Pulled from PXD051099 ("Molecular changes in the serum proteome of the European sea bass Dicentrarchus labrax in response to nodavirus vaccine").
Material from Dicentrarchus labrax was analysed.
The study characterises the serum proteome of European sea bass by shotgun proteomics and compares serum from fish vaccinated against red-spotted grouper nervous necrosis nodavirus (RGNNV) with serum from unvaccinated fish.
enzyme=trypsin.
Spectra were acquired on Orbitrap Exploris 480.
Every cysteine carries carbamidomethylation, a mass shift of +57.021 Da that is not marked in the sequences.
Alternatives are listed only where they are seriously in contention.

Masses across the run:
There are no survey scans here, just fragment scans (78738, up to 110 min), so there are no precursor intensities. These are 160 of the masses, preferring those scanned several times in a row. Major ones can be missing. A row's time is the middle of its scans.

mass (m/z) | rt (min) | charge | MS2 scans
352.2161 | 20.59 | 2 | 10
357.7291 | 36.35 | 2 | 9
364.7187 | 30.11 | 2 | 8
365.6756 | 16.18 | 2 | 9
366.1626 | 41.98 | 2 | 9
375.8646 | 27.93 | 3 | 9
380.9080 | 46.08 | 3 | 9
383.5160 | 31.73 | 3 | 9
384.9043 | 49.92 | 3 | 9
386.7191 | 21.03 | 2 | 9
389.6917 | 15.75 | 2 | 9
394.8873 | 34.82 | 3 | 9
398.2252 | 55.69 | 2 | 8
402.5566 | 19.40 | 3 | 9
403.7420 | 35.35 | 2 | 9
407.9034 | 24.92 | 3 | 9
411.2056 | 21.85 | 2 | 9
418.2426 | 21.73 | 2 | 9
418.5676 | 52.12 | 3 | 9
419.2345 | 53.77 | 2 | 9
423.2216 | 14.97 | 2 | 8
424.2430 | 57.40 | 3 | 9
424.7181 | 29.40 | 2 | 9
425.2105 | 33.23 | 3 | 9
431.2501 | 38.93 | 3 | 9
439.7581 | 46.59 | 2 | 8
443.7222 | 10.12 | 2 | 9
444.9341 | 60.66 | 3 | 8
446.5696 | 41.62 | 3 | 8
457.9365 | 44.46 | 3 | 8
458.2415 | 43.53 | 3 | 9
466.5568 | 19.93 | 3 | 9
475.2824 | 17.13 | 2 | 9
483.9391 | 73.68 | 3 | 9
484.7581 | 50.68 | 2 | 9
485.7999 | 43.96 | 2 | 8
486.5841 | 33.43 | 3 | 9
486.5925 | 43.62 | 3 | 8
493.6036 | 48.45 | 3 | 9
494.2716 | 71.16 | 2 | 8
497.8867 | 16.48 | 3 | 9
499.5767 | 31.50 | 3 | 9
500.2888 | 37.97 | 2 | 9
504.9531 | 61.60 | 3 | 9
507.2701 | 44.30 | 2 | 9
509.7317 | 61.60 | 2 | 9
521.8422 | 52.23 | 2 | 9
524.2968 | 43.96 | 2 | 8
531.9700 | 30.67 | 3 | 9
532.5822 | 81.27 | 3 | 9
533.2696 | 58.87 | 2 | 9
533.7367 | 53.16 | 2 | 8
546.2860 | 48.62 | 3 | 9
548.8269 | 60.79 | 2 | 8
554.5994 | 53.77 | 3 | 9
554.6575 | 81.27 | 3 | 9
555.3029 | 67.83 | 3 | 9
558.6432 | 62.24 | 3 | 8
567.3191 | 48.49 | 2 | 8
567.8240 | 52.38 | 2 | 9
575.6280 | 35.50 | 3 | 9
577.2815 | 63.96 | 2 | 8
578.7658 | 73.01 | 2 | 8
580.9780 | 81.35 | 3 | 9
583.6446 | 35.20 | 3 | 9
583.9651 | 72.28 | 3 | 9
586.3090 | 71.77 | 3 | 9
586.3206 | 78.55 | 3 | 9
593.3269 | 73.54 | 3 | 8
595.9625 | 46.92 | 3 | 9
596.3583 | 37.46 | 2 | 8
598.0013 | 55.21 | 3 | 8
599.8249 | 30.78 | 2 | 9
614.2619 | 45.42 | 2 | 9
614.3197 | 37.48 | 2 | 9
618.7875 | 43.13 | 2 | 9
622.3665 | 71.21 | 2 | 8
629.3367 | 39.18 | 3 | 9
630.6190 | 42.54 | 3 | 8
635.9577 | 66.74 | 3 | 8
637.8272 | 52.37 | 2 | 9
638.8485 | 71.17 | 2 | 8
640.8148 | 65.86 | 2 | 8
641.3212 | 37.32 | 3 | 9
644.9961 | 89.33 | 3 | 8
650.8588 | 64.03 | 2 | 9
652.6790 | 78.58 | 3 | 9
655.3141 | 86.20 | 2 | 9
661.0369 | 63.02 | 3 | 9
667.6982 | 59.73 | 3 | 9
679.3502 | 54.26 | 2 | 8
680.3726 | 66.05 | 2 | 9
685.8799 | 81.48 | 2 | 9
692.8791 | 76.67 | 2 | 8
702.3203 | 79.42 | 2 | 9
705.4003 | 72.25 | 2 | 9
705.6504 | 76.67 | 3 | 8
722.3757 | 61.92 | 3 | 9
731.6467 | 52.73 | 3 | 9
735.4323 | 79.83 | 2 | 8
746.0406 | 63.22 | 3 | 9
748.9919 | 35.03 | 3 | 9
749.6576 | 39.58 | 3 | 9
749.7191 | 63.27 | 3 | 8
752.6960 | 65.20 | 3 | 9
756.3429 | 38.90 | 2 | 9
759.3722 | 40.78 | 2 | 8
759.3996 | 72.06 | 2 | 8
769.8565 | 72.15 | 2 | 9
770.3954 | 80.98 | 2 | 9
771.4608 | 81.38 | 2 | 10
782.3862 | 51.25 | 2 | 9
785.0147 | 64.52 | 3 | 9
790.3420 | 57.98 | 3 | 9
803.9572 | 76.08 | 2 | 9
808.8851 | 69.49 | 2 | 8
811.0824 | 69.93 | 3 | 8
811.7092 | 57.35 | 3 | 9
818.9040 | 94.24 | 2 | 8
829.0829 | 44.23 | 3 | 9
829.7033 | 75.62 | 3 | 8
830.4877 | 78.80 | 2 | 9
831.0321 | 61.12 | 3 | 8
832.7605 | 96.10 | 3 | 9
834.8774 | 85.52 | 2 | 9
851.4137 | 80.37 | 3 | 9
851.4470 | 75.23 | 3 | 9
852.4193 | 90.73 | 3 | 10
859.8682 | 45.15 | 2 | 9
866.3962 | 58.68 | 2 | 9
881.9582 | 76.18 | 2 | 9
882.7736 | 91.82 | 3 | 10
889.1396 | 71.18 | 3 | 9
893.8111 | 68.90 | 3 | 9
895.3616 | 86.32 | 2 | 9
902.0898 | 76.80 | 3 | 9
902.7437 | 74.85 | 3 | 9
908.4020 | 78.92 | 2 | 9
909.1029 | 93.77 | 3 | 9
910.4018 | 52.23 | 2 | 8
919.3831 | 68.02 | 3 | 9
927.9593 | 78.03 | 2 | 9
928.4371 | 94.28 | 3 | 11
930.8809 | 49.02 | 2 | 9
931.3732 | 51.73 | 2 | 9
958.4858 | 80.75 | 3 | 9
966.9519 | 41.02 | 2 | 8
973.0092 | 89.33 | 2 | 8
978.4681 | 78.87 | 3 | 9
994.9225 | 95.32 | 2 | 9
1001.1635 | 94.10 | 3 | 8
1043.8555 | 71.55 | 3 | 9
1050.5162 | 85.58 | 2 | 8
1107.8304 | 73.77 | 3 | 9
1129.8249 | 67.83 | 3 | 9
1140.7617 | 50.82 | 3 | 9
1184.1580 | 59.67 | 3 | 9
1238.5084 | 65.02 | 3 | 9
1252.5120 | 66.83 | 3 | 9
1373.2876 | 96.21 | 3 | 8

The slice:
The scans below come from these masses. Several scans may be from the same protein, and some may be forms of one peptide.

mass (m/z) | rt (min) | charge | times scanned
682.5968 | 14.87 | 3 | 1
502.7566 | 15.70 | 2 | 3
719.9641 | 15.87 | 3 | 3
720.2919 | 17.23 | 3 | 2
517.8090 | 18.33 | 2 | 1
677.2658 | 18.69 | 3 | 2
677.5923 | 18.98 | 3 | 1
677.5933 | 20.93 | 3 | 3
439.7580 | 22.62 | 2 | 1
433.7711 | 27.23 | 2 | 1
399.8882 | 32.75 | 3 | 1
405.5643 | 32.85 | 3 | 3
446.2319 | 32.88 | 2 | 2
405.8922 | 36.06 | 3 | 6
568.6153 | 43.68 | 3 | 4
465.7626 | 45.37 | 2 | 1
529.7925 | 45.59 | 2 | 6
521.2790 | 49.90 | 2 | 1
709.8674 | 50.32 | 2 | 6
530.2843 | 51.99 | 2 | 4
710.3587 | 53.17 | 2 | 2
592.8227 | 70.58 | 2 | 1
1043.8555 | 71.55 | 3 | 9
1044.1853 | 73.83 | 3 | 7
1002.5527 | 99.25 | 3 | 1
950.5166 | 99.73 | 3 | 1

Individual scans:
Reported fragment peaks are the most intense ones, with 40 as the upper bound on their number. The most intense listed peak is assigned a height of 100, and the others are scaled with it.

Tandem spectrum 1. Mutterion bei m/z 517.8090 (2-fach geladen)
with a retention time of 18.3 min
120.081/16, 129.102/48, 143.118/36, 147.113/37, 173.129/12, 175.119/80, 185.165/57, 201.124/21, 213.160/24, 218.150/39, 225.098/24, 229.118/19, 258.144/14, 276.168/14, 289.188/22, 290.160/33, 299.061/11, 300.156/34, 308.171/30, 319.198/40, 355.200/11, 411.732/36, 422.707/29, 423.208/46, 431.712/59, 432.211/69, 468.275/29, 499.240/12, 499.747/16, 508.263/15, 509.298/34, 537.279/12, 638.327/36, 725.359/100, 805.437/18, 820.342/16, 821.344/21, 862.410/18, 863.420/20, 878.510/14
Peak labels:
| m/z | ion |
|---|---|
| 175.119 | y1 +R |
| 411.732 | y6^2 |
| 468.275 | y7^2 +L |
| 213.160 | b2 +VL |
| 805.437 | y6-NH3 |
| 185.165 | a2 |
| 509.298 | parent-NH3^2 |
| 120.081 | imm. F |
Sequences that fit:
1) VLFKDTRR: 50%
2) another sequence or form: 50%
Protein: Complement C3 (LOC127354389, A0A8C4HN87), if the peptide is right

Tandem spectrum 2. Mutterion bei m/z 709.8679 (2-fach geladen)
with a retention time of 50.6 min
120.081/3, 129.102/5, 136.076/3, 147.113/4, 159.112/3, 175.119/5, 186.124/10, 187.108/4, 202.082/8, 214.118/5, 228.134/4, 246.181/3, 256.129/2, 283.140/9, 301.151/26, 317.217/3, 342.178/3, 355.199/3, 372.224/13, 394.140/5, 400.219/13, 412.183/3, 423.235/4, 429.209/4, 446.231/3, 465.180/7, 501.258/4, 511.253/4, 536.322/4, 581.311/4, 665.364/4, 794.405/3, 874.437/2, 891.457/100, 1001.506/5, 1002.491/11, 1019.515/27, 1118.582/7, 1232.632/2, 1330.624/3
Peak labels:
| m/z | ion |
|---|---|
| 175.119 | y1 +R |
| 423.235 | y3 +TF |
| 536.322 | y4 +I |
| 665.364 | y5 +E |
| 794.405 | y6 +E |
| 891.457 | y7 +P |
| 446.231 | y7^2 |
| 1019.515 | y8 +Q |
| 1118.582 | y9 +V |
| 1232.632 | y10 +N |
| 187.108 | b2 +VS |
| 301.151 | b3 +N |
| 400.219 | b4 +V |
| 874.437 | y7-NH3 |
| 1001.506 | y8-H2O |
| 1002.491 | y8-NH3 |
| 501.258 | y8-H2O^2 |
| 283.140 | b3-H2O |
| 511.253 | b5-NH3 |
| 159.112 | a2 |
| 372.224 | a4 |
| 186.124 | NV-CO internal |
| 202.082 | SN internal |
| 214.118 | NV internal |
| 228.134 | VQ internal |
| 342.178 | NVQ internal |
| 429.209 | SNVQ internal |
| 120.081 | imm. F |
Sequences that fit:
1) VSNVQPEEITFR: 99%
Protein: Complement C3 (LOC127354389, A0A8C4HN87)

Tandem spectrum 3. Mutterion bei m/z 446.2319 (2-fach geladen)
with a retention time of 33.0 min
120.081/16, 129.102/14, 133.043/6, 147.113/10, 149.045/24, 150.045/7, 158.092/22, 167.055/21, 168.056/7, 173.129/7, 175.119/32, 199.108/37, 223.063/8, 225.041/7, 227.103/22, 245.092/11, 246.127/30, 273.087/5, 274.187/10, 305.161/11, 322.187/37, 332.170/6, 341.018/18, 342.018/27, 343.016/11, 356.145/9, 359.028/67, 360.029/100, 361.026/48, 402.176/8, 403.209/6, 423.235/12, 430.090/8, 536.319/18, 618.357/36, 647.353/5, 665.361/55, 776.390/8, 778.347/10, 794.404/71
Against scan 2, this peptide measures about 527.27 Da lighter. The peaks in common include scan 2's y1, y3, y4, y5 and y6.
Peak labels:
| m/z | ion |
|---|---|
| 175.119 | y1 +R |
| 322.187 | y2 +F |
| 423.235 | y3 +T |
| 536.319 | y4 +I |
| 665.361 | y5 +E |
| 794.404 | y6 +E |
| 227.103 | b2 +PE |
| 356.145 | b3 +E |
| 158.092 | y1-NH3 |
| 305.161 | y2-NH3 |
| 647.353 | y5-H2O |
| 776.390 | y6-H2O |
| 199.108 | a2 |
| 120.081 | imm. F |
Sequences that fit:
1) PEEITFR: 99%
Protein: Complement C3 (LOC127354389, A0A8C4HN87)

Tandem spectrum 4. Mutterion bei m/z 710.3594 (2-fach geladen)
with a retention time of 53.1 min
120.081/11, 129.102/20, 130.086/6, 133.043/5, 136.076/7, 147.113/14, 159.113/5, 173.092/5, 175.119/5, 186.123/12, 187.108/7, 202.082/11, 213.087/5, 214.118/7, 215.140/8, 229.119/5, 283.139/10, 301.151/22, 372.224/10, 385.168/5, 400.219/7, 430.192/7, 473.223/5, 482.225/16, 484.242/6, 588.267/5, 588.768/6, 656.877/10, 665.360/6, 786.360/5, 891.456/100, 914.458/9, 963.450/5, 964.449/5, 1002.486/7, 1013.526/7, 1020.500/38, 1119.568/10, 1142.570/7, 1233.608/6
Relative to scan 2, this peptide measures about 0.98 Da heavier. The peaks in common include that scan's b2, b3, b4, y1, y5 and y7. Shifted by that mass: that scan's y8 to 1020.500, y9 to 1119.568, y10 to 1233.608.
Peak labels:
| m/z | ion |
|---|---|
| 175.119 | y1 +R |
| 665.360 | y5 |
| 891.456 | y7 +PE |
| 1020.500 | y8 +Q[Deamidated] |
| 1119.568 | y9 +V |
| 1233.608 | y10 +N |
| 187.108 | b2 +VS |
| 301.151 | b3 +N |
| 400.219 | b4 +V |
| 1002.486 | y8-H2O |
| 283.139 | b3-H2O |
| 159.113 | a2 |
| 372.224 | a4 |
| 186.123 | NV-CO internal |
| 202.082 | SN internal |
| 214.118 | NV internal |
| 215.140 | IT internal |
| 229.119 | VQ[Deamidated] internal |
| 430.192 | SNVQ[Deamidated] internal |
| 473.223 | EEIT internal |
| 120.081 | imm. F |
Sequences that fit:
1) VSNVQ[Deamidated]PEEITFR: 99%
Protein: Complement C3 (LOC127354389, A0A8C4HN87)

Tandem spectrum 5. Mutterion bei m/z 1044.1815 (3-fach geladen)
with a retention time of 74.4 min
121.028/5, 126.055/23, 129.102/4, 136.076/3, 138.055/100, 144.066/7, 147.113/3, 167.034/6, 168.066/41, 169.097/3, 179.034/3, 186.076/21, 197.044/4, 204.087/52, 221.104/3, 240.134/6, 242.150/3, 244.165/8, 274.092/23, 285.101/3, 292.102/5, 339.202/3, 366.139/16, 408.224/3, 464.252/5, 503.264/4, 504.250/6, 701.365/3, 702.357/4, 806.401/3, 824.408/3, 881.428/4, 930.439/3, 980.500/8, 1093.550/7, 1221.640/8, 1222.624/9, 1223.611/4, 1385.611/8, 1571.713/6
Peak labels:
| m/z | ion |
|---|---|
| 147.113 | y1 +K |
| 503.264 | y4 +PCV |
| 701.365 | y6 +PT |
| 930.439 | y8 +N[Deamidated]N |
| 1385.611 | y11 +YEY |
| 1571.713 | y13 +SV |
| 824.408 | b7 |
| 881.428 | b8 +G |
| 980.500 | b9 +V |
| 1221.640 | b11 +LQ |
| 129.102 | y1-H2O |
| 806.401 | b7-H2O |
| 136.076 | imm. Y |
Sequences that fit:
1) IHQQMSVGVLQPAAVSVYEYN[Deamidated]NPTPCVK: 50%
2) IHQQMSVGVLQPAAVSVYEYNN[Deamidated]PTPCVK: 35%
3) another sequence or form: 15%
Protein: Complement C3 (LOC127354389, A0A8C4HN87)

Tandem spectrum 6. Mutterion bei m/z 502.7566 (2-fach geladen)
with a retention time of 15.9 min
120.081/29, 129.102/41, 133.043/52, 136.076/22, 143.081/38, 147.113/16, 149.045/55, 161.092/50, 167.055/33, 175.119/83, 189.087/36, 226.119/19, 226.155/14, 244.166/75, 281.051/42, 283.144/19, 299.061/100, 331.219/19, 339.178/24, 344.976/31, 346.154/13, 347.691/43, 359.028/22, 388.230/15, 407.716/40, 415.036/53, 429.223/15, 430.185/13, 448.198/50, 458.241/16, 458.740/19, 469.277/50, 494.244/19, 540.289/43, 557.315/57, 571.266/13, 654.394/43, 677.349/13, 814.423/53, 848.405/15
Peak labels:
| m/z | ion |
|---|---|
| 175.119 | y1 +R |
| 331.219 | y2 +R |
| 557.315 | y4 +PE |
| 347.691 | y5^2 +H |
| 429.223 | y6^2 +Y |
| 448.198 | b3 +FYH |
| 540.289 | y4-NH3 |
| 677.349 | y5-NH3 |
| 339.178 | y5-NH3^2 |
| 430.185 | b3-H2O |
| 283.144 | a2 |
| 494.244 | parent-NH3^2 |
| 120.081 | imm. F |
| 136.076 | imm. Y |
Sequences that fit:
1) FYHPERR: 99%
Protein: Complement C3 (LOC127354389, A0A8C4HN87)

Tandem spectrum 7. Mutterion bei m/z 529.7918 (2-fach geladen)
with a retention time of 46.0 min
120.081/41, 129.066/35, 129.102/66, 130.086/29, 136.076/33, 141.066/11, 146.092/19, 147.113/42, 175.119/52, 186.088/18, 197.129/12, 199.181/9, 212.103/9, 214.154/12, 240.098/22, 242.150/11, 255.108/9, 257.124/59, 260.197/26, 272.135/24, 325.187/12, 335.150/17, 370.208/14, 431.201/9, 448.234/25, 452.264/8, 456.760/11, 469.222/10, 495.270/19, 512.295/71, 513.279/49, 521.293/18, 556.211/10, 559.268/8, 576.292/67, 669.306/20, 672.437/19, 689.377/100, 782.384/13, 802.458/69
Peak labels:
| m/z | ion |
|---|---|
| 175.119 | y1 +R |
| 335.150 | y2 +C |
| 448.234 | y3 +L |
| 576.292 | y4 +Q |
| 689.377 | y5 +L |
| 802.458 | y6 +L |
| 129.066 | b2 +AG |
| 257.124 | b3 +Q |
| 370.208 | b4 +L |
| 559.268 | y4-NH3 |
| 240.098 | b3-NH3 |
| 186.088 | GQ internal |
| 214.154 | QL-CO internal |
| 242.150 | QL internal |
Sequences that fit:
1) AGQLLQLCR: 99%
Protein: Complement C3 (LOC127354389, A0A8C4HN87)

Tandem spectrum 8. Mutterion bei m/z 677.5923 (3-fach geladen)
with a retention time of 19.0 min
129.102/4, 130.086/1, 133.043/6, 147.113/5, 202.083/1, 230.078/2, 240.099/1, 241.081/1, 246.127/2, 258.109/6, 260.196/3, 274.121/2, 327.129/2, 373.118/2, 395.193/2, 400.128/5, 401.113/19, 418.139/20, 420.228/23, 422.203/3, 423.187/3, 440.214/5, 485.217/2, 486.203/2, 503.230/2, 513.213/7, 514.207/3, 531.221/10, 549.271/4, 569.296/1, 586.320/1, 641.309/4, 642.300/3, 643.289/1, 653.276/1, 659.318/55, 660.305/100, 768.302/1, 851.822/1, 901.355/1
Peak labels:
| m/z | ion |
|---|---|
| 147.113 | y1 +K |
| 653.276 | y5 |
| 768.302 | y6 +N[Deamidated] |
| 851.822 | y13^2 |
| 901.355 | y14^2 +V |
| 230.078 | b2 +ND |
| 129.102 | y1-H2O |
| 130.086 | y1-NH3 |
| 202.083 | a2 |
| 133.043 | imm. C(cam) |
Sequences that fit:
1) NDVCRECAEEN[Deamidated]CSMQK: 80%
2) another sequence or form: 20%
Protein: Complement C3 (LOC127354389, A0A8C4HN87), if the peptide is right

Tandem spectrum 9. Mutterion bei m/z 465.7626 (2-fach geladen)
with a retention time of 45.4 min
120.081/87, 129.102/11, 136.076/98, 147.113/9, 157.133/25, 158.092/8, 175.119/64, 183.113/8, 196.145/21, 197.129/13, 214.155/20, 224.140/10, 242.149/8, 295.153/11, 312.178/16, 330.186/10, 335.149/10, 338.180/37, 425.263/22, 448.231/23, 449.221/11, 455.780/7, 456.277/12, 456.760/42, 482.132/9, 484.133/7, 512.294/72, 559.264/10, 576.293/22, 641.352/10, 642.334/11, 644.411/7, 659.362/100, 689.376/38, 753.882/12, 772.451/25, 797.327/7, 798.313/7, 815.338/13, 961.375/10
Relative to scan 7, this peptide measures about 128.06 Da lighter. The peaks in common include that scan's y1, y2, y3, y4 and y5. Shifted by that mass: that scan's b4 to 242.149 (b2 here).
Peak labels:
| m/z | ion |
|---|---|
| 175.119 | y1 +R |
| 335.149 | y2 +C |
| 448.231 | y3 +L |
| 576.293 | y4 +Q |
| 689.376 | y5 +L |
| 242.149 | b2 +QL |
| 158.092 | y1-NH3 |
| 559.264 | y4-NH3 |
| 224.140 | b2-H2O |
| 214.155 | a2 |
| 456.760 | parent-H2O^2 |
Sequences that fit:
1) QLLQLCR: 99%
Protein: Complement C3 (LOC127354389, A0A8C4HN87)

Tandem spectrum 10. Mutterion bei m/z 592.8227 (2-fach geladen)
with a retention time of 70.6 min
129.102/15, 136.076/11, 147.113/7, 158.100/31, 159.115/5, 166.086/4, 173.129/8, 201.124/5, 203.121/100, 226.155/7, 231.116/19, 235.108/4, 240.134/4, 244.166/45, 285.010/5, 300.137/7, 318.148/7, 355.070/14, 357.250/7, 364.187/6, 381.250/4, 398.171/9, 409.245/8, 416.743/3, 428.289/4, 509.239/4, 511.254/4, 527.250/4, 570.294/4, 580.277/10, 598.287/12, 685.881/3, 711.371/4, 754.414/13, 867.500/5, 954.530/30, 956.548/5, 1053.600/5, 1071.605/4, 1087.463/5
Peak labels:
| m/z | ion |
|---|---|
| 147.113 | y1 +K |
| 244.166 | y2 +P |
| 357.250 | y3 +L |
| 428.289 | y4 +A |
| 754.414 | y6 +YY |
| 867.500 | y7 +L |
| 954.530 | y8 +S |
| 1053.600 | y9 +V |
| 231.116 | b2 +MV |
| 318.148 | b3 +S |
| 129.102 | y1-H2O |
| 226.155 | y2-H2O |
| 300.137 | b3-H2O |
| 203.121 | a2 |
| 173.129 | SL-CO internal |
| 201.124 | SL internal |
| 235.108 | YA internal |
| 364.187 | SLY internal |
| 398.171 | YYA internal |
| 511.254 | LYYA internal |
| 527.250 | SLYY internal |
| 136.076 | imm. Y |
Sequences that fit:
1) MVSLYYALPK: 99%
Protein: Complement C3 (LOC127354389, A0A8C4HN87)

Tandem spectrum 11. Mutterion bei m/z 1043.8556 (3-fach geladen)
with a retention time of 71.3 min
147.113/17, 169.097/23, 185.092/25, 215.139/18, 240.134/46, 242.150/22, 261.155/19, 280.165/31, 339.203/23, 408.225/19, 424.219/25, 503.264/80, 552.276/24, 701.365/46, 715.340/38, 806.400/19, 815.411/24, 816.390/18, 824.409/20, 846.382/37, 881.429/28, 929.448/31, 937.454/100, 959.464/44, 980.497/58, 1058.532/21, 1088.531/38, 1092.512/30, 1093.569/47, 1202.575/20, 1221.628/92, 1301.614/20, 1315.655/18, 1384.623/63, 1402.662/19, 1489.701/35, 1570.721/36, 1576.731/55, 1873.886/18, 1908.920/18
Peak labels:
| m/z | ion |
|---|---|
| 147.113 | y1 +K |
| 503.264 | y4 +PCV |
| 701.365 | y6 +PT |
| 815.411 | y7 +N |
| 929.448 | y8 +N |
| 1092.512 | y9 +Y |
| 1384.623 | y11 +YE |
| 1570.721 | y13 +SV |
| 1908.920 | y17 |
| 824.409 | b7 |
| 881.429 | b8 +G |
| 980.497 | b9 +V |
| 806.400 | b7-H2O |
| 169.097 | PA internal |
| 240.134 | PAA internal |
| 242.150 | LQ internal |
| 339.203 | LQP internal |
Sequences that fit:
1) IHQQMSVGVLQPAAVSVYEYNNPTPCVK: 90%
Protein: Complement C3 (LOC127354389, A0A8C4HN87)
Likely also present: ITPSLSSTNEVLMYQYNK, charge 2, m/z 1044.52; its peaks: b2 215.139, y2 261.155, y3 424.219, y4 552.276, y5 715.340, y6 846.382, y7 959.464, y8 1058.532, y10 1301.614, y11 1402.662, y12 1489.701, y13 1576.731

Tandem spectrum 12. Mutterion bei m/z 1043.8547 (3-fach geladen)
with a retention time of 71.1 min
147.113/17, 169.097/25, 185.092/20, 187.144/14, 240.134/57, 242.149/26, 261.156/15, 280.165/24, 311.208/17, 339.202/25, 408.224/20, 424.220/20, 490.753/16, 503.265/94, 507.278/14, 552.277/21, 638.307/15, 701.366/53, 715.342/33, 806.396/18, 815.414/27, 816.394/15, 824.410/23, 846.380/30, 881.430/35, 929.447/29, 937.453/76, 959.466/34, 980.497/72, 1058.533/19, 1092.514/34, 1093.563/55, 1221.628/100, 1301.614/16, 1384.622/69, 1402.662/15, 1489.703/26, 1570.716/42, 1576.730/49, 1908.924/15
Same precursor as scan 11 and at about the same time. The peaks in common include scan 11's y4, y6, y7, y8, y9, y11, y13 and y17.
Peak labels:
| m/z | ion |
|---|---|
| 147.113 | y1 +K |
| 503.265 | y4 +PCV |
| 701.366 | y6 +PT |
| 815.414 | y7 +N |
| 929.447 | y8 +N |
| 1092.514 | y9 +Y |
| 1384.622 | y11 +YE |
| 1570.716 | y13 +SV |
| 1908.924 | y17 |
| 638.307 | b5 |
| 824.410 | b7 +SV |
| 881.430 | b8 +G |
| 980.497 | b9 +V |
| 490.753 | b9^2 |
| 1221.628 | b11 +LQ |
| 806.396 | b7-H2O |
| 169.097 | PA internal |
| 240.134 | PAA internal |
| 242.149 | LQ internal |
| 339.202 | LQP internal |
Sequences that fit:
1) IHQQMSVGVLQPAAVSVYEYNNPTPCVK: 99%
Protein: Complement C3 (LOC127354389, A0A8C4HN87)
Likely also present: ITPSLSSTNEVLMYQYNK, charge 2, m/z 1044.52; its peaks: y2 261.156, y3 424.220, y4 552.277, y5 715.342, y6 846.380, y7 959.466, y8 1058.533, y10 1301.614, y11 1402.662, y12 1489.703, y13 1576.730

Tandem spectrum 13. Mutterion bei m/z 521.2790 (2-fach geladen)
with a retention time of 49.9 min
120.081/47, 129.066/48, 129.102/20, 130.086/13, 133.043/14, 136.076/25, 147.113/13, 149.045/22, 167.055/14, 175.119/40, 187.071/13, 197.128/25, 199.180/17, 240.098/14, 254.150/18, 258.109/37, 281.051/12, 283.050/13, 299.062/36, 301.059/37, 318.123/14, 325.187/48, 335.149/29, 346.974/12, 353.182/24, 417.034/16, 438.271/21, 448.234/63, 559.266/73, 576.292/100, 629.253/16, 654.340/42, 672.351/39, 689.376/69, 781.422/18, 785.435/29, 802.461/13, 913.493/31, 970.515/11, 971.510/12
Compared with scan 7, this peptide measures about 17.03 Da lighter. The peaks in common include that scan's b2, y1, y2, y3, y4, y5 and y6. Moved by the same mass: that scan's b3 to 240.098, b4 to 353.182.
Peak labels:
| m/z | ion |
|---|---|
| 175.119 | y1 +R |
| 335.149 | y2 +C |
| 448.234 | y3 +L |
| 576.292 | y4 +Q |
| 689.376 | y5 +L |
| 802.461 | y6 +L |
| 913.493 | y7 +Q[Ammonia-loss] |
| 970.515 | y8 +G |
| 129.066 | b2 +AG |
| 240.098 | b3 +Q[Ammonia-loss] |
| 353.182 | b4 +L |
| 318.123 | y2-NH3 |
| 559.266 | y4-NH3 |
| 672.351 | y5-NH3 |
| 785.435 | y6-NH3 |
| 325.187 | a4 |
| 133.043 | imm. C(cam) |
| 971.510 | y8 iso1 |
Sequences that fit:
1) AGQ[Ammonia-loss]LLQLCR: 90%
Protein: Complement C3 (LOC127354389, A0A8C4HN87)

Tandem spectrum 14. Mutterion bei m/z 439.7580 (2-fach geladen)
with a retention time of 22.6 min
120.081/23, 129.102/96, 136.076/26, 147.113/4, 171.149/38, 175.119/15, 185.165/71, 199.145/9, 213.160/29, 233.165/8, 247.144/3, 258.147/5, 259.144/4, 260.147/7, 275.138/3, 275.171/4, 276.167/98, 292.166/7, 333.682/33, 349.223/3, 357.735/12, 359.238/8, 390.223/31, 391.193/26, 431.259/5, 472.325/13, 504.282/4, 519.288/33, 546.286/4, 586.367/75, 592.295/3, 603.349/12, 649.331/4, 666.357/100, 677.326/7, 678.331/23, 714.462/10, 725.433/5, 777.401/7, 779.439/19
Peak labels:
| m/z | ion |
|---|---|
| 175.119 | y1 +R |
| 276.167 | y2 +T |
| 391.193 | y3 +D |
| 519.288 | y4 +K |
| 260.147 | y4^2 |
| 666.357 | y5 +F |
| 333.682 | y5^2 |
| 779.439 | y6 +L |
| 390.223 | y6^2 |
| 213.160 | b2 +VL |
| 603.349 | b5 +FKD |
| 649.331 | y5-NH3 |
| 185.165 | a2 |
| 504.282 | LFKD internal |
| 120.081 | imm. F |
Sequences that fit:
1) VLFKDTR: 99%
Protein: Complement C3 (LOC127354389, A0A8C4HN87)

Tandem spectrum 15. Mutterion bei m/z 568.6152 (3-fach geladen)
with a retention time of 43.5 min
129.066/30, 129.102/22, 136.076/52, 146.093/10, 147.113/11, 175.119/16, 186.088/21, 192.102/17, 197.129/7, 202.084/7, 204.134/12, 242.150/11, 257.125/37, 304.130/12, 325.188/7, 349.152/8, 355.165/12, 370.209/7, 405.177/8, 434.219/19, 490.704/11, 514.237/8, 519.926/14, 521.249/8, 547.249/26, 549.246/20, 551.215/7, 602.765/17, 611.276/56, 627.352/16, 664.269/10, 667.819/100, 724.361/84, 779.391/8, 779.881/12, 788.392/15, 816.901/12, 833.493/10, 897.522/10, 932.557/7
Compared with scan 7, the neutral mass is about 645.25 Da heavier. Shared peaks include scan 7's b2, b3, b4 and y1.
Peak labels:
| m/z | ion |
|---|---|
| 175.119 | y1 +R |
| 434.219 | y3 +VC |
| 549.246 | y4 +D |
| 664.269 | y5 +N[Deamidated] |
| 490.704 | y7^2 +CR |
| 547.249 | y8^2 +L |
| 611.276 | y9^2 +Q |
| 667.819 | y10^2 +L |
| 724.361 | y11^2 +L |
| 788.392 | y12^2 +Q |
| 816.901 | y13^2 +G |
| 129.066 | b2 +AG |
| 257.125 | b3 +Q |
| 370.209 | b4 +L |
| 602.765 | y9-NH3^2 |
| 779.391 | y12-H2O^2 |
| 779.881 | y12-NH3^2 |
| 186.088 | GQ internal |
| 242.150 | QL internal |
Sequences that fit:
1) AGQLLQLCRN[Deamidated]DVCR: 99%
Protein: Complement C3 (LOC127354389, A0A8C4HN87)

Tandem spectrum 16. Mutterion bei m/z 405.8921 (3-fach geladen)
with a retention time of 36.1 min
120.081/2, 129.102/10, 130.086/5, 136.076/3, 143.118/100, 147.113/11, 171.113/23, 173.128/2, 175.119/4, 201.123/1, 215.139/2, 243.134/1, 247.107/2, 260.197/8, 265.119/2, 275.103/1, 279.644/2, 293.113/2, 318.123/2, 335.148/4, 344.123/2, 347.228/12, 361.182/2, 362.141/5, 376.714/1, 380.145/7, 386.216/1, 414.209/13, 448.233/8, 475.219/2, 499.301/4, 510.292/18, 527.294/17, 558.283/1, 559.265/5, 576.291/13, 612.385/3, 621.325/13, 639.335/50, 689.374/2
Compared with scan 7, the neutral mass is about 157.09 Da heavier. Shared peaks include that scan's y1, y2, y3, y4 and y5. Shifted by that mass: that scan's b3 to 414.209 (b4 here), b4 to 527.294 (b5 here).
Peak labels:
| m/z | ion |
|---|---|
| 175.119 | y1 +R |
| 335.148 | y2 +C |
| 448.233 | y3 +L |
| 576.291 | y4 +Q |
| 689.374 | y5 +L |
| 414.209 | b4 |
| 527.294 | b5 +L |
| 318.123 | y2-NH3 |
| 558.283 | y4-H2O |
| 559.265 | y4-NH3 |
| 386.216 | a4 |
| 499.301 | a5 |
Sequences that fit:
1) RAGQ[Deamidated]LLQLCR: 95%
Protein: Complement C3 (LOC127354389, A0A8C4HN87)

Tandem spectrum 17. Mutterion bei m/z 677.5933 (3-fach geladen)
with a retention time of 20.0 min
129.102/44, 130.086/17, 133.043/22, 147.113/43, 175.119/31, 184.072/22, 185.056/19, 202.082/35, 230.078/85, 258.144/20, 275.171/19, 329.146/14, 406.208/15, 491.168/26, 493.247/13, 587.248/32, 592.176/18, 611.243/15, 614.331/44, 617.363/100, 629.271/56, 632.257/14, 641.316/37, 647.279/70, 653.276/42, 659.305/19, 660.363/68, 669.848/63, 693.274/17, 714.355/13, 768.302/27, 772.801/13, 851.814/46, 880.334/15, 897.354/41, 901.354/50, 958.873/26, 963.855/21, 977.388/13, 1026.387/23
Peak labels:
| m/z | ion |
|---|---|
| 147.113 | y1 +K |
| 275.171 | y2 +Q |
| 406.208 | y3 +M |
| 493.247 | y4 +S |
| 653.276 | y5 +C |
| 768.302 | y6 +N[Deamidated] |
| 897.354 | y7 +E |
| 1026.387 | y8 +E |
| 851.814 | y13^2 |
| 901.354 | y14^2 +V |
| 958.873 | y15^2 +D |
| 230.078 | b2 +ND |
| 329.146 | b3 +V |
| 129.102 | y1-H2O |
| 130.086 | y1-NH3 |
| 258.144 | y2-NH3 |
| 202.082 | a2 |
| 133.043 | imm. C(cam) |
Sequences that fit:
1) NDVCRECAEEN[Deamidated]CSMQK: 99%
Protein: Complement C3 (LOC127354389, A0A8C4HN87)

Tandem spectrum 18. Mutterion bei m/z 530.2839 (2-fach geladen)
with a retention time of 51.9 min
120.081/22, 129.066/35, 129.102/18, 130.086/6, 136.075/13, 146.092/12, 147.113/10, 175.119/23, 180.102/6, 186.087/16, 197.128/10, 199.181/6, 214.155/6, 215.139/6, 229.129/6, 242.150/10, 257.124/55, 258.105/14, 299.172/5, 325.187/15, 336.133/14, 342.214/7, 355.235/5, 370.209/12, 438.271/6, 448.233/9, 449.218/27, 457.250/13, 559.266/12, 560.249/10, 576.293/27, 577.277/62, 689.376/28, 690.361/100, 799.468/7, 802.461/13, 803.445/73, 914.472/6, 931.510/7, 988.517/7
Relative to scan 7, this peptide measures about 0.98 Da heavier. The peaks in common include that scan's b2, b3, b4, y1 and y3. Shifted by that mass: scan 7's y4 to 577.277, y5 to 690.361, y6 to 803.445.
Peak labels:
| m/z | ion |
|---|---|
| 175.119 | y1 +R |
| 448.233 | y3 +LC |
| 577.277 | y4 +Q[Deamidated] |
| 690.361 | y5 +L |
| 803.445 | y6 +L |
| 931.510 | y7 +Q |
| 988.517 | y8 +G |
| 129.066 | b2 +AG |
| 257.124 | b3 +Q |
| 370.209 | b4 +L |
| 559.266 | y4-H2O |
| 560.249 | y4-NH3 |
| 914.472 | y7-NH3 |
| 229.129 | a3 |
| 342.214 | a4 |
| 186.087 | GQ internal |
| 214.155 | QL-CO internal |
| 242.150 | QL internal |
| 299.172 | GQL internal |
| 355.235 | QLL internal |
Sequences that fit:
1) AGQLLQ[Deamidated]LCR: 90%
Protein: Complement C3 (LOC127354389, A0A8C4HN87)

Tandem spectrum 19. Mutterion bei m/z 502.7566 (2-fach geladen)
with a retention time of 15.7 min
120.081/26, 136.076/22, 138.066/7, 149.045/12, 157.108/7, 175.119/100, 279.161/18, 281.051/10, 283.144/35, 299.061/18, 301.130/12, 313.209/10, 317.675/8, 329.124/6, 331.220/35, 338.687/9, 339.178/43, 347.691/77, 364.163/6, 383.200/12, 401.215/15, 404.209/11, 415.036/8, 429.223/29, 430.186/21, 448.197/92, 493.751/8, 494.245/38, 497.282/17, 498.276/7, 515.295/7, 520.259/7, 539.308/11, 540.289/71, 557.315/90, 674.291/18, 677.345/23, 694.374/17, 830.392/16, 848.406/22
Same precursor as scan 6 and at about the same time. Shared peaks include that scan's b3, y1, y2, y4, y5^2 and y6^2.
Peak labels:
| m/z | ion |
|---|---|
| 175.119 | y1 +R |
| 331.220 | y2 +R |
| 557.315 | y4 +PE |
| 279.161 | y4^2 |
| 694.374 | y5 +H |
| 347.691 | y5^2 |
| 429.223 | y6^2 +Y |
| 448.197 | b3 +FYH |
| 674.291 | b5 +PE |
| 830.392 | b6 +R |
| 157.108 | y1-H2O |
| 313.209 | y2-H2O |
| 539.308 | y4-H2O |
| 540.289 | y4-NH3 |
| 677.345 | y5-NH3 |
| 338.687 | y5-H2O^2 |
| 339.178 | y5-NH3^2 |
| 430.186 | b3-H2O |
| 283.144 | a2 |
| 493.751 | parent-H2O^2 |
| 494.245 | parent-NH3^2 |
| 301.130 | YH internal |
| 364.163 | HPE internal |
| 383.200 | PER internal |
| 520.259 | HPER internal |
| 120.081 | imm. F |
| 136.076 | imm. Y |
Sequences that fit:
1) FYHPERR: 95%
Protein: Complement C3 (LOC127354389, A0A8C4HN87)

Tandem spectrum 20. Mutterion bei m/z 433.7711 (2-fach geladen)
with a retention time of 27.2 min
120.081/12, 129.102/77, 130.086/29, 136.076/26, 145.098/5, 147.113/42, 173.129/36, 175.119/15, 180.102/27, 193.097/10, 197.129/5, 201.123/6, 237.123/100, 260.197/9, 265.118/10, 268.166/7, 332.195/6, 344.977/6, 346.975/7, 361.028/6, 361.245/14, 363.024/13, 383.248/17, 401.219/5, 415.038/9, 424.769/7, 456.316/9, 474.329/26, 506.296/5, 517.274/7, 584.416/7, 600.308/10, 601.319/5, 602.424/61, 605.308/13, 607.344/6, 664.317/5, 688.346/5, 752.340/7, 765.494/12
Peak labels:
| m/z | ion |
|---|---|
| 147.113 | y1 +K |
| 260.197 | y2 +L |
| 361.245 | y3 +T |
| 474.329 | y4 +L |
| 602.424 | y5 +K |
| 765.494 | y6 +Y |
| 383.248 | y6^2 |
| 265.118 | b2 +TY |
| 506.296 | b4 +KL |
| 607.344 | b5 +T |
| 129.102 | y1-H2O |
| 130.086 | y1-NH3 |
| 456.316 | y4-H2O |
| 584.416 | y5-H2O |
| 237.123 | a2 |
| 424.769 | parent-H2O^2 |
| 136.076 | imm. Y |
Sequences that fit:
1) TYKLTLK: 99%
Protein: Complement C3 (LOC127354389, A0A8C4HN87)

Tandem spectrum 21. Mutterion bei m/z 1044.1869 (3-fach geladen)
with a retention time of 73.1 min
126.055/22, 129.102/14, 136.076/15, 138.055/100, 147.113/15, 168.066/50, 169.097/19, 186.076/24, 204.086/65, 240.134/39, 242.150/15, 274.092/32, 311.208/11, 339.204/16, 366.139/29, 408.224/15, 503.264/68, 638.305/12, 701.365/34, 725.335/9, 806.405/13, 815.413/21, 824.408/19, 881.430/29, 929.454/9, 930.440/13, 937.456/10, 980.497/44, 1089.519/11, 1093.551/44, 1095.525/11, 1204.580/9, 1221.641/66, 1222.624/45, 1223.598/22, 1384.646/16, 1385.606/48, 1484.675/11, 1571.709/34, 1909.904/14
Against scan 11, the neutral mass is about 0.99 Da heavier. Recurring here: scan 11's b7, b8, b9, y1, y4, y6 and y7. Moved by the same mass: scan 11's y8 to 930.440, y11 to 1385.606, y13 to 1571.709, y17 to 1909.904.
Peak labels:
| m/z | ion |
|---|---|
| 147.113 | y1 +K |
| 503.264 | y4 +PCV |
| 701.365 | y6 +PT |
| 815.413 | y7 +N |
| 930.440 | y8 +N[Deamidated] |
| 1385.606 | y11 +YEY |
| 1484.675 | y12 +V |
| 1571.709 | y13 +S |
| 1909.904 | y17 |
| 638.305 | b5 |
| 725.335 | b6 +S |
| 824.408 | b7 +V |
| 881.430 | b8 +G |
| 980.497 | b9 +V |
| 1221.641 | b11 +LQ |
| 129.102 | y1-H2O |
| 806.405 | b7-H2O |
| 169.097 | PA internal |
| 240.134 | PAA internal |
| 242.150 | LQ internal |
| 339.204 | LQP internal |
| 136.076 | imm. Y |
Sequences that fit:
1) IHQQMSVGVLQPAAVSVYEYN[Deamidated]NPTPCVK: 90%
Protein: Complement C3 (LOC127354389, A0A8C4HN87)

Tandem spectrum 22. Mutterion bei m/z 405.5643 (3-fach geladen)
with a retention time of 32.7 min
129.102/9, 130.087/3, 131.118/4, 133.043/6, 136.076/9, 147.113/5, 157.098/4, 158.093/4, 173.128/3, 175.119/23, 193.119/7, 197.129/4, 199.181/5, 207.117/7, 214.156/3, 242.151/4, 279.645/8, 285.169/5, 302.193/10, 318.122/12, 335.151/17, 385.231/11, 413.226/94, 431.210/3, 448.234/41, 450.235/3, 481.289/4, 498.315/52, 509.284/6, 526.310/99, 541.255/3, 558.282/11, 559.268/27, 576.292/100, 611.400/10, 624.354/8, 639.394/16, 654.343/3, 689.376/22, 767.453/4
Compared with scan 16, the neutral mass is about 0.98 Da lighter. Recurring here: that scan's y1, y2, y3, y4 and y5. Moved by the same mass: that scan's b4 to 413.226, b5 to 526.310.
Peak labels:
| m/z | ion |
|---|---|
| 175.119 | y1 +R |
| 335.151 | y2 +C |
| 448.234 | y3 +L |
| 576.292 | y4 +Q |
| 689.376 | y5 +L |
| 285.169 | b3 +RAG |
| 413.226 | b4 +Q |
| 207.117 | b4^2 |
| 526.310 | b5 +L |
| 639.394 | b6 +L |
| 767.453 | b7 +Q |
| 158.093 | y1-NH3 |
| 318.122 | y2-NH3 |
| 431.210 | y3-NH3 |
| 558.282 | y4-H2O |
| 559.268 | y4-NH3 |
| 509.284 | b5-NH3 |
| 385.231 | a4 |
| 498.315 | a5 |
| 611.400 | a6 |
| 214.156 | QL-CO internal |
| 242.151 | QL internal |
| 133.043 | imm. C(cam) |
Sequences that fit:
1) RAGQLLQLCR: 99%
Protein: Complement C3 (LOC127354389, A0A8C4HN87)

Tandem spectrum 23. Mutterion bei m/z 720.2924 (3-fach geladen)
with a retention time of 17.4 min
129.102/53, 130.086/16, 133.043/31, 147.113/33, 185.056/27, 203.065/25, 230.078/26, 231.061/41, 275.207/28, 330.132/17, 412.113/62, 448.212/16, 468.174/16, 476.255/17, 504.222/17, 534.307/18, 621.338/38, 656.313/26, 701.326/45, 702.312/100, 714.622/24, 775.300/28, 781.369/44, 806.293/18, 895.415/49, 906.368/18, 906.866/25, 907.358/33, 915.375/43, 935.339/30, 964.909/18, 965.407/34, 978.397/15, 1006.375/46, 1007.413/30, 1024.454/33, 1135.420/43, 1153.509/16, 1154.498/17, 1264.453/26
Relative to scan 17, this peptide measures about 128.10 Da heavier. The peaks in common include scan 17's y1. Shifted by that mass: scan 17's y3 to 534.307 (y4 here), y4 to 621.338 (y5 here), y5 to 781.369 (y6 here).
Peak labels:
| m/z | ion |
|---|---|
| 147.113 | y1 +K |
| 275.207 | y2 +K |
| 534.307 | y4 +MQ |
| 621.338 | y5 +S |
| 781.369 | y6 +C |
| 895.415 | y7 +N |
| 448.212 | y7^2 |
| 1024.454 | y8 +E |
| 1153.509 | y9 +E |
| 915.375 | y14^2 |
| 964.909 | y15^2 +V |
| 231.061 | b2 +N[Deamidated]D |
| 330.132 | b3 +V |
| 775.300 | b6 +CRE |
| 935.339 | b7 +C |
| 468.174 | b7^2 |
| 1006.375 | b8 +A |
| 1135.420 | b9 +E |
| 1264.453 | b10 +E |
| 129.102 | y1-H2O |
| 130.086 | y1-NH3 |
| 1007.413 | y8-NH3 |
| 504.222 | y8-NH3^2 |
| 906.368 | y14-H2O^2 |
| 906.866 | y14-NH3^2 |
| 203.065 | a2 |
| 714.622 | parent-NH3^3 |
| 133.043 | imm. C(cam) |
| 965.407 | y15^2 iso1 |
Sequences that fit:
1) N[Deamidated]DVCRECAEENCSMQKK: 99%
Protein: Complement C3 (LOC127354389, A0A8C4HN87)

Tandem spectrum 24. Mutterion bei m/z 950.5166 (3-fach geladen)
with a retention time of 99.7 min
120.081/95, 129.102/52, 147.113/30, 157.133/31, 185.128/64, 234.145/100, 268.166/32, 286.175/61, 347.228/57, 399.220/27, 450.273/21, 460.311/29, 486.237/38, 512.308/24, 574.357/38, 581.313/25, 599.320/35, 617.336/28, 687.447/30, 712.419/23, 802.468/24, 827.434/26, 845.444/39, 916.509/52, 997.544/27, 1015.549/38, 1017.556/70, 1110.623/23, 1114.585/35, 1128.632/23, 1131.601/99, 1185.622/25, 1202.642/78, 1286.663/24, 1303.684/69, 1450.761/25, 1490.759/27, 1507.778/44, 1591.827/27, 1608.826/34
Peak labels:
| m/z | ion |
|---|---|
| 147.113 | y1 +K |
| 234.145 | y2 +S |
| 347.228 | y3 +L |
| 460.311 | y4 +L |
| 574.357 | y5 +N |
| 687.447 | y6 +L |
| 802.468 | y7 +D |
| 916.509 | y8 +N |
| 1017.556 | y9 +T |
| 1131.601 | y10 +N |
| 1202.642 | y11 +A |
| 1303.684 | y12 +T |
| 1450.761 | y13 +F |
| 1507.778 | y14 +G |
| 1608.826 | y15 +T |
| 185.128 | b2 +IA |
| 286.175 | b3 +T |
| 617.336 | b6 +MSI |
| 845.444 | b8 +LD |
| 1015.549 | b10 +IG |
| 1128.632 | b11 +L |
| 129.102 | y1-H2O |
| 1114.585 | y10-NH3 |
| 1185.622 | y11-NH3 |
| 1286.663 | y12-NH3 |
| 1490.759 | y14-NH3 |
| 268.166 | b3-H2O |
| 486.237 | b5-H2O |
| 599.320 | b6-H2O |
| 827.434 | b8-H2O |
| 997.544 | b10-H2O |
| 1110.623 | b11-H2O |
| 157.133 | a2 |
| 120.081 | imm. F |
Sequences that fit:
1) IATMSILDIGLLTGFTANTNDLNLLSK: 99%
Protein: Complement C3 (LOC127354389, A0A8C4HN87)

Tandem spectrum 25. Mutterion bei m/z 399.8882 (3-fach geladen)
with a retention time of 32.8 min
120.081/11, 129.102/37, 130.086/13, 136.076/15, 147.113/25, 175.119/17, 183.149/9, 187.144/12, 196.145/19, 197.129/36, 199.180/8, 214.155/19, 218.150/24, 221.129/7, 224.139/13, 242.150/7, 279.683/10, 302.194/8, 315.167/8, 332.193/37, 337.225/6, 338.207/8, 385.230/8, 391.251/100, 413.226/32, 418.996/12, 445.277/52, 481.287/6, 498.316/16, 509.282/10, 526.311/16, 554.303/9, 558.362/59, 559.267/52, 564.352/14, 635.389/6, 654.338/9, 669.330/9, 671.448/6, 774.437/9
Peak labels:
| m/z | ion |
|---|---|
| 175.119 | y1 +R |
| 559.267 | y4 +Q[Ammonia-loss]LC |
| 413.226 | b4 |
| 526.311 | b5 +L |
| 509.282 | b5-NH3 |
| 385.230 | a4 |
| 498.316 | a5 |
Sequences that fit:
1) RAGQLLQ[Ammonia-loss]LCR: 40%
2) another sequence or form: 60%
Protein: Complement C3 (LOC127354389, A0A8C4HN87), if the peptide is right

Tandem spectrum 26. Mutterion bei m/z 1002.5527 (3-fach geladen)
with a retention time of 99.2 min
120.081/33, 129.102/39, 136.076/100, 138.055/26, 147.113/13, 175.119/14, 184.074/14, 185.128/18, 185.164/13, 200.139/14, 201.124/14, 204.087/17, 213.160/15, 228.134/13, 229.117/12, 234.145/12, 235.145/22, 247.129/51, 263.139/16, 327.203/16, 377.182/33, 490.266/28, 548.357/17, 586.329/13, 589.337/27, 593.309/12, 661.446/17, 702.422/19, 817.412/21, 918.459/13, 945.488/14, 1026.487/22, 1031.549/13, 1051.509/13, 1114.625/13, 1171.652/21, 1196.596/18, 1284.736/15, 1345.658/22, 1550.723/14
Against scan 24, this peptide measures about 156.11 Da heavier. Recurring here: scan 24's y1 and y2. Moved by the same mass: scan 24's b10 to 1171.652 (b11 here), b11 to 1284.736 (b12 here).
Peak labels:
| m/z | ion |
|---|---|
| 147.113 | y1 +K |
| 234.145 | y2 +S |
| 1114.625 | b10 |
| 1171.652 | b11 +G |
| 586.329 | b11^2 |
| 1284.736 | b12 +L |
| 129.102 | y1-H2O |
| 593.309 | y11-NH3^2 |
| 120.081 | imm. F |
Sequences that fit:
1) RIATMSILDIGLLTGFTANTNDLNLLSK: 60%
2) another sequence or form: 40%
Protein: Complement C3 (LOC127354389, A0A8C4HN87), if the peptide is right
Likely also present: YVNIVIPGKEEYLTLCEVEVYGSVLD, charge 3, m/z 1001.18; its peaks: y2 247.129, b2 263.139, b3 377.182, b4 490.266, b5 589.337, b6 702.422

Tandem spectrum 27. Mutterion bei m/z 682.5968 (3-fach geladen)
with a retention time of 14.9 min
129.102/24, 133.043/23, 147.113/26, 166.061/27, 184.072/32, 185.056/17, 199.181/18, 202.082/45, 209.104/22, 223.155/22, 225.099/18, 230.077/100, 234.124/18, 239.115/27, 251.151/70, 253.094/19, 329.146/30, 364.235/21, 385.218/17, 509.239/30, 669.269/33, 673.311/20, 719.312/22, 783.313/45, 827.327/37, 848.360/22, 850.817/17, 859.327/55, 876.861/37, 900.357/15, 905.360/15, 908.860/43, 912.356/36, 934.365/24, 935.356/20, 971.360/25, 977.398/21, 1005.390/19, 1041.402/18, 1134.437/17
Relative to scan 17, the neutral mass is about 15.01 Da heavier. The peaks in common include scan 17's b2, b3 and y1. Shifted by that mass, divided by the ion's charge: that scan's y6 to 783.313, y7 to 912.356, y8 to 1041.402, y13^2 to 859.327, y14^2 to 908.860.
Peak labels:
| m/z | ion |
|---|---|
| 147.113 | y1 +K |
| 509.239 | y4 +SM[Oxidation]Q |
| 669.269 | y5 +C |
| 783.313 | y6 +N |
| 912.356 | y7 +E |
| 1041.402 | y8 +E |
| 859.327 | y13^2 |
| 908.860 | y14^2 +V |
| 230.077 | b2 +ND |
| 329.146 | b3 +V |
| 1005.390 | b8 |
| 1134.437 | b9 +E |
| 129.102 | y1-H2O |
| 719.312 | y6-CH4SO |
| 848.360 | y7-CH4SO |
| 827.327 | y13-CH4SO^2 |
| 850.817 | y13-NH3^2 |
| 876.861 | y14-CH4SO^2 |
| 202.082 | a2 |
| 977.398 | a8 |
| 133.043 | imm. C(cam) |
Sequences that fit:
1) NDVCRECAEENCSM[Oxidation]QK: 99%
Protein: Complement C3 (LOC127354389, A0A8C4HN87)

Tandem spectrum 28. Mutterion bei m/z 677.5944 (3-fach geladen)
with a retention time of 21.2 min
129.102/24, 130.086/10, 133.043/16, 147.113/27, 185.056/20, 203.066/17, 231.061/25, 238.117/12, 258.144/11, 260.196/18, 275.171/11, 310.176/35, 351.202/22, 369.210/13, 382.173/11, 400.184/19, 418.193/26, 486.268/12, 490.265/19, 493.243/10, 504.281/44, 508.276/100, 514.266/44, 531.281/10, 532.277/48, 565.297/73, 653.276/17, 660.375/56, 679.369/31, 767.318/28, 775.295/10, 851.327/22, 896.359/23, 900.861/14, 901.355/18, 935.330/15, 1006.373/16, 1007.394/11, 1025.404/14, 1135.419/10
The same precursor as scan 17. A modification may sit on another residue here, which would move the fragments between the two sites. Shared peaks include that scan's y1, y2, y4 and y5.
Peak labels:
| m/z | ion |
|---|---|
| 147.113 | y1 +K |
| 275.171 | y2 +Q |
| 493.243 | y4 +SM |
| 653.276 | y5 +C |
| 767.318 | y6 +N |
| 896.359 | y7 +E |
| 1025.404 | y8 +E |
| 851.327 | y13^2 |
| 900.861 | y14^2 +V |
| 231.061 | b2 +N[Deamidated]D |
| 935.330 | b7 |
| 1006.373 | b8 +A |
| 1135.419 | b9 +E |
| 129.102 | y1-H2O |
| 130.086 | y1-NH3 |
| 258.144 | y2-NH3 |
| 238.117 | y4-H2O^2 |
| 1007.394 | y8-H2O |
| 203.066 | a2 |
| 133.043 | imm. C(cam) |
Sequences that fit:
1) N[Deamidated]DVCRECAEENCSMQK: 98%
Protein: Complement C3 (LOC127354389, A0A8C4HN87)

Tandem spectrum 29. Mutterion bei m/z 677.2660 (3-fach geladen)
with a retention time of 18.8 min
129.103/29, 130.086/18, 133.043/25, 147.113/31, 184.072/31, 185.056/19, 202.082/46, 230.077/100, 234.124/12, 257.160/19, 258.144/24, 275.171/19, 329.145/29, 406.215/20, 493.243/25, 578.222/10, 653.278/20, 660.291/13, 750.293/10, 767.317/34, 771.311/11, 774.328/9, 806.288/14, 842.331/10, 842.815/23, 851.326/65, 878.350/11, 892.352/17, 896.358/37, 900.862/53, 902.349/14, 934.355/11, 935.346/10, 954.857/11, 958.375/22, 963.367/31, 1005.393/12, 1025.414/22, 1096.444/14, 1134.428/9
Compared with scan 17, the neutral mass is about 0.98 Da lighter. The peaks in common include that scan's b2, b3, y1, y2, y3, y4 and y5. Moved by the same mass, divided by the ion's charge: that scan's y6 to 767.317, y7 to 896.358, y8 to 1025.414, y13^2 to 851.326, y14^2 to 900.862.
Peak labels:
| m/z | ion |
|---|---|
| 147.113 | y1 +K |
| 275.171 | y2 +Q |
| 406.215 | y3 +M |
| 493.243 | y4 +S |
| 653.278 | y5 +C |
| 767.317 | y6 +N |
| 896.358 | y7 +E |
| 1025.414 | y8 +E |
| 1096.444 | y9 +A |
| 771.311 | y12^2 +REC |
| 851.326 | y13^2 +C |
| 900.862 | y14^2 +V |
| 958.375 | y15^2 +D |
| 230.077 | b2 +ND |
| 329.145 | b3 +V |
| 774.328 | b6 +CRE |
| 934.355 | b7 +C |
| 1005.393 | b8 +A |
| 1134.428 | b9 +E |
| 129.103 | y1-H2O |
| 130.086 | y1-NH3 |
| 257.160 | y2-H2O |
| 258.144 | y2-NH3 |
| 750.293 | y6-NH3 |
| 878.350 | y7-H2O |
| 842.331 | y13-H2O^2 |
| 842.815 | y13-NH3^2 |
| 892.352 | y14-NH3^2 |
| 202.082 | a2 |
| 133.043 | imm. C(cam) |
Sequences that fit:
1) NDVCRECAEENCSMQK: 99%
Protein: Complement C3 (LOC127354389, A0A8C4HN87)

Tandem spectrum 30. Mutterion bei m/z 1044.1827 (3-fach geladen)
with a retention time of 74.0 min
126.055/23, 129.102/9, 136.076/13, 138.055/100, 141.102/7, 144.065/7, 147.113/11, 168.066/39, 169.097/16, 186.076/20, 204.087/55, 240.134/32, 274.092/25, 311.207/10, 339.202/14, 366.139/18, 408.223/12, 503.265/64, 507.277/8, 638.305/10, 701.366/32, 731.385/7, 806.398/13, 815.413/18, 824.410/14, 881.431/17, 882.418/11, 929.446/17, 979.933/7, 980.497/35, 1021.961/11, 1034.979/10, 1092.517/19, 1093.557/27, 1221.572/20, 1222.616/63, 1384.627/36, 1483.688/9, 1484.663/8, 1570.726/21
Same precursor as scan 21. A modification may sit on another residue here, which would move the fragments between the two sites. Shared peaks include scan 21's b5, b7, b8, b9, y1, y4, y6 and y7.
Peak labels:
| m/z | ion |
|---|---|
| 147.113 | y1 +K |
| 503.265 | y4 +PCV |
| 701.366 | y6 +PT |
| 815.413 | y7 +N |
| 929.446 | y8 +N |
| 1092.517 | y9 +Y |
| 1221.572 | y10 +E |
| 1384.627 | y11 +Y |
| 1483.688 | y12 +V |
| 1570.726 | y13 +S |
| 507.277 | b4 |
| 638.305 | b5 +M |
| 824.410 | b7 +SV |
| 881.431 | b8 +G |
| 980.497 | b9 +V |
| 1222.616 | b11 +LQ[Deamidated] |
| 731.385 | b14^2 +PAA |
| 129.102 | y1-H2O |
| 806.398 | b7-H2O |
| 141.102 | PA-CO internal |
| 169.097 | PA internal |
| 240.134 | PAA internal |
| 339.202 | PAAV internal |
| 136.076 | imm. Y |
Sequences that fit:
1) IHQQMSVGVLQ[Deamidated]PAAVSVYEYNNPTPCVK: 98%
Protein: Complement C3 (LOC127354389, A0A8C4HN87)

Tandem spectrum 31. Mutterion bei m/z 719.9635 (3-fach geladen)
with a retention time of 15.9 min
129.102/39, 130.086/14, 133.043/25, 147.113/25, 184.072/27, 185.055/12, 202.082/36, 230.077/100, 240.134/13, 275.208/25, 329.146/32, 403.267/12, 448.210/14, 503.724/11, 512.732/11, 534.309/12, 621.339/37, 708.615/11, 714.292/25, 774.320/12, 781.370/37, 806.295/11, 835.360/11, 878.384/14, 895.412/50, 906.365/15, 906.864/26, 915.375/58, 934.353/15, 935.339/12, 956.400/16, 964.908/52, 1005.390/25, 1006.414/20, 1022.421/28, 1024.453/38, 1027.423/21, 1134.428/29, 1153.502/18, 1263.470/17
Relative to scan 23, the neutral mass is about 0.99 Da lighter. Recurring here: that scan's y5, y6, y7, y7^2, y8, y9, y14^2 and y15^2. Shifted by that mass: that scan's b2 to 230.077, b3 to 329.146, b6 to 774.320, b7 to 934.353, b8 to 1005.390.
Peak labels:
| m/z | ion |
|---|---|
| 147.113 | y1 +K |
| 275.208 | y2 +K |
| 403.267 | y3 +Q |
| 534.309 | y4 +M |
| 621.339 | y5 +S |
| 781.370 | y6 +C |
| 895.412 | y7 +N |
| 448.210 | y7^2 |
| 1024.453 | y8 +E |
| 512.732 | y8^2 |
| 1153.502 | y9 +E |
| 835.360 | y13^2 |
| 915.375 | y14^2 +C |
| 964.908 | y15^2 +V |
| 1022.421 | y16^2 +D |
| 230.077 | b2 +ND |
| 329.146 | b3 +V |
| 774.320 | b6 +CRE |
| 934.353 | b7 +C |
| 1005.390 | b8 +A |
| 1134.428 | b9 +E |
| 1263.470 | b10 +E |
| 129.102 | y1-H2O |
| 130.086 | y1-NH3 |
| 878.384 | y7-NH3 |
| 503.724 | y8-H2O^2 |
| 906.365 | y14-H2O^2 |
| 906.864 | y14-NH3^2 |
| 956.400 | y15-NH3^2 |
| 202.082 | a2 |
| 714.292 | parent-NH3^3 |
| 133.043 | imm. C(cam) |
Sequences that fit:
1) NDVCRECAEENCSMQKK: 99%
Protein: Complement C3 (LOC127354389, A0A8C4HN87)

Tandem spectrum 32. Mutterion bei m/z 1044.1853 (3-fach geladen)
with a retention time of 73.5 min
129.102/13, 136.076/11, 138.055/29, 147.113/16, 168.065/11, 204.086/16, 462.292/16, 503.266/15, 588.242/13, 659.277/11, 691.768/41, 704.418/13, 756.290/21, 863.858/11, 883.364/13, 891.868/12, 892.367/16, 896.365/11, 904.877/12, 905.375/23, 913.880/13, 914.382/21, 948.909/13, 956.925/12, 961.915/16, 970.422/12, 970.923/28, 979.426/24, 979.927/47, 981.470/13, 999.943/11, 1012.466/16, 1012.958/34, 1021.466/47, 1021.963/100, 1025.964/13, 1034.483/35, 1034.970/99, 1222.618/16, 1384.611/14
Peak labels:
| m/z | ion |
|---|---|
| 147.113 | y1 +K |
| 503.266 | y4 +PCV |
| 1384.611 | y11 |
| 981.470 | b9 |
| 1222.618 | b11 +LQ |
| 129.102 | y1-H2O |
| 136.076 | imm. Y |
Sequences that fit:
1) IHQQ[Deamidated]MSVGVLQPAAVSVYEYNNPTPCVK: 30%
2) IHQ[Deamidated]QMSVGVLQPAAVSVYEYNNPTPCVK: 25%
3) another sequence or form: 45%
Protein: Complement C3 (LOC127354389, A0A8C4HN87), if the peptide is right

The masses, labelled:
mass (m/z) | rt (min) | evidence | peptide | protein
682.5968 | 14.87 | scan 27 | NDVCRECAEENCSM[Oxidation]QK | Complement C3 (A0A8C4HN87)
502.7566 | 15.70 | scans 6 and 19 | FYHPERR | Complement C3 (A0A8C4HN87)
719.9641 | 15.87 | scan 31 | NDVCRECAEENCSMQKK | Complement C3 (A0A8C4HN87)
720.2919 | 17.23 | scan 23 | N[Deamidated]DVCRECAEENCSMQKK | Complement C3 (A0A8C4HN87)
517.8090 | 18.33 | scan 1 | VLFKDTRR (uncertain) | Complement C3 (A0A8C4HN87), if the peptide is right
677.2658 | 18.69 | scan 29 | NDVCRECAEENCSMQK | Complement C3 (A0A8C4HN87)
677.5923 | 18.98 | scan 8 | NDVCRECAEEN[Deamidated]CSMQK (uncertain) | Complement C3 (A0A8C4HN87), if the peptide is right
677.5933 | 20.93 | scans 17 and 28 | NDVCRECAEEN[Deamidated]CSMQK | Complement C3 (A0A8C4HN87)
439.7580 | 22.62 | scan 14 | VLFKDTR | Complement C3 (A0A8C4HN87)
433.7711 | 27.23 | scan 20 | TYKLTLK | Complement C3 (A0A8C4HN87)
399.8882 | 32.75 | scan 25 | RAGQLLQ[Ammonia-loss]LCR (only a guess) | Complement C3 (A0A8C4HN87), if the peptide is right
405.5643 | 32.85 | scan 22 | RAGQLLQLCR | Complement C3 (A0A8C4HN87)
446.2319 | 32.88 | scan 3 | PEEITFR | Complement C3 (A0A8C4HN87)
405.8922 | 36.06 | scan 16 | RAGQ[Deamidated]LLQLCR | Complement C3 (A0A8C4HN87)
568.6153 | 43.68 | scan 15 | AGQLLQLCRN[Deamidated]DVCR | Complement C3 (A0A8C4HN87)
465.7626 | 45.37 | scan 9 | QLLQLCR | Complement C3 (A0A8C4HN87)
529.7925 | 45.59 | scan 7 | AGQLLQLCR | Complement C3 (A0A8C4HN87)
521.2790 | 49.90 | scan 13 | AGQ[Ammonia-loss]LLQLCR | Complement C3 (A0A8C4HN87)
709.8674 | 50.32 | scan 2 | VSNVQPEEITFR | Complement C3 (A0A8C4HN87)
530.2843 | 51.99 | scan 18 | AGQLLQ[Deamidated]LCR | Complement C3 (A0A8C4HN87)
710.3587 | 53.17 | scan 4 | VSNVQ[Deamidated]PEEITFR | Complement C3 (A0A8C4HN87)
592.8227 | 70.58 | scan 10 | MVSLYYALPK | Complement C3 (A0A8C4HN87)
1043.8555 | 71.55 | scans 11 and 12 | IHQQMSVGVLQPAAVSVYEYNNPTPCVK | Complement C3 (A0A8C4HN87)
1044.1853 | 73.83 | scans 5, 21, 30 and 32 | IHQQMSVGVLQ[Deamidated]PAAVSVYEYNNPTPCVK | Complement C3 (A0A8C4HN87)
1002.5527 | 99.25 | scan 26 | RIATMSILDIGLLTGFTANTNDLNLLSK (uncertain) | Complement C3 (A0A8C4HN87), if the peptide is right
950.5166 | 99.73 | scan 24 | IATMSILDIGLLTGFTANTNDLNLLSK | Complement C3 (A0A8C4HN87)

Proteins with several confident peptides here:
- Scans 2, 3, 4, 5, 6, 7, 9, 10, 11, 12, 13, 14, 15, 16, 17, 18, 19, 20, 21, 22, 23, 24, 27, 28, 29, 30 and 31: 14 peptides of Complement C3 (LOC127354389, A0A8C4HN87). These scans cover residues 1322-1331, 1354-1367, 1369-1395 and 1423-1495 of its 1641 residues. Scans 1, 8, 25, 26 and 32 may belong here too.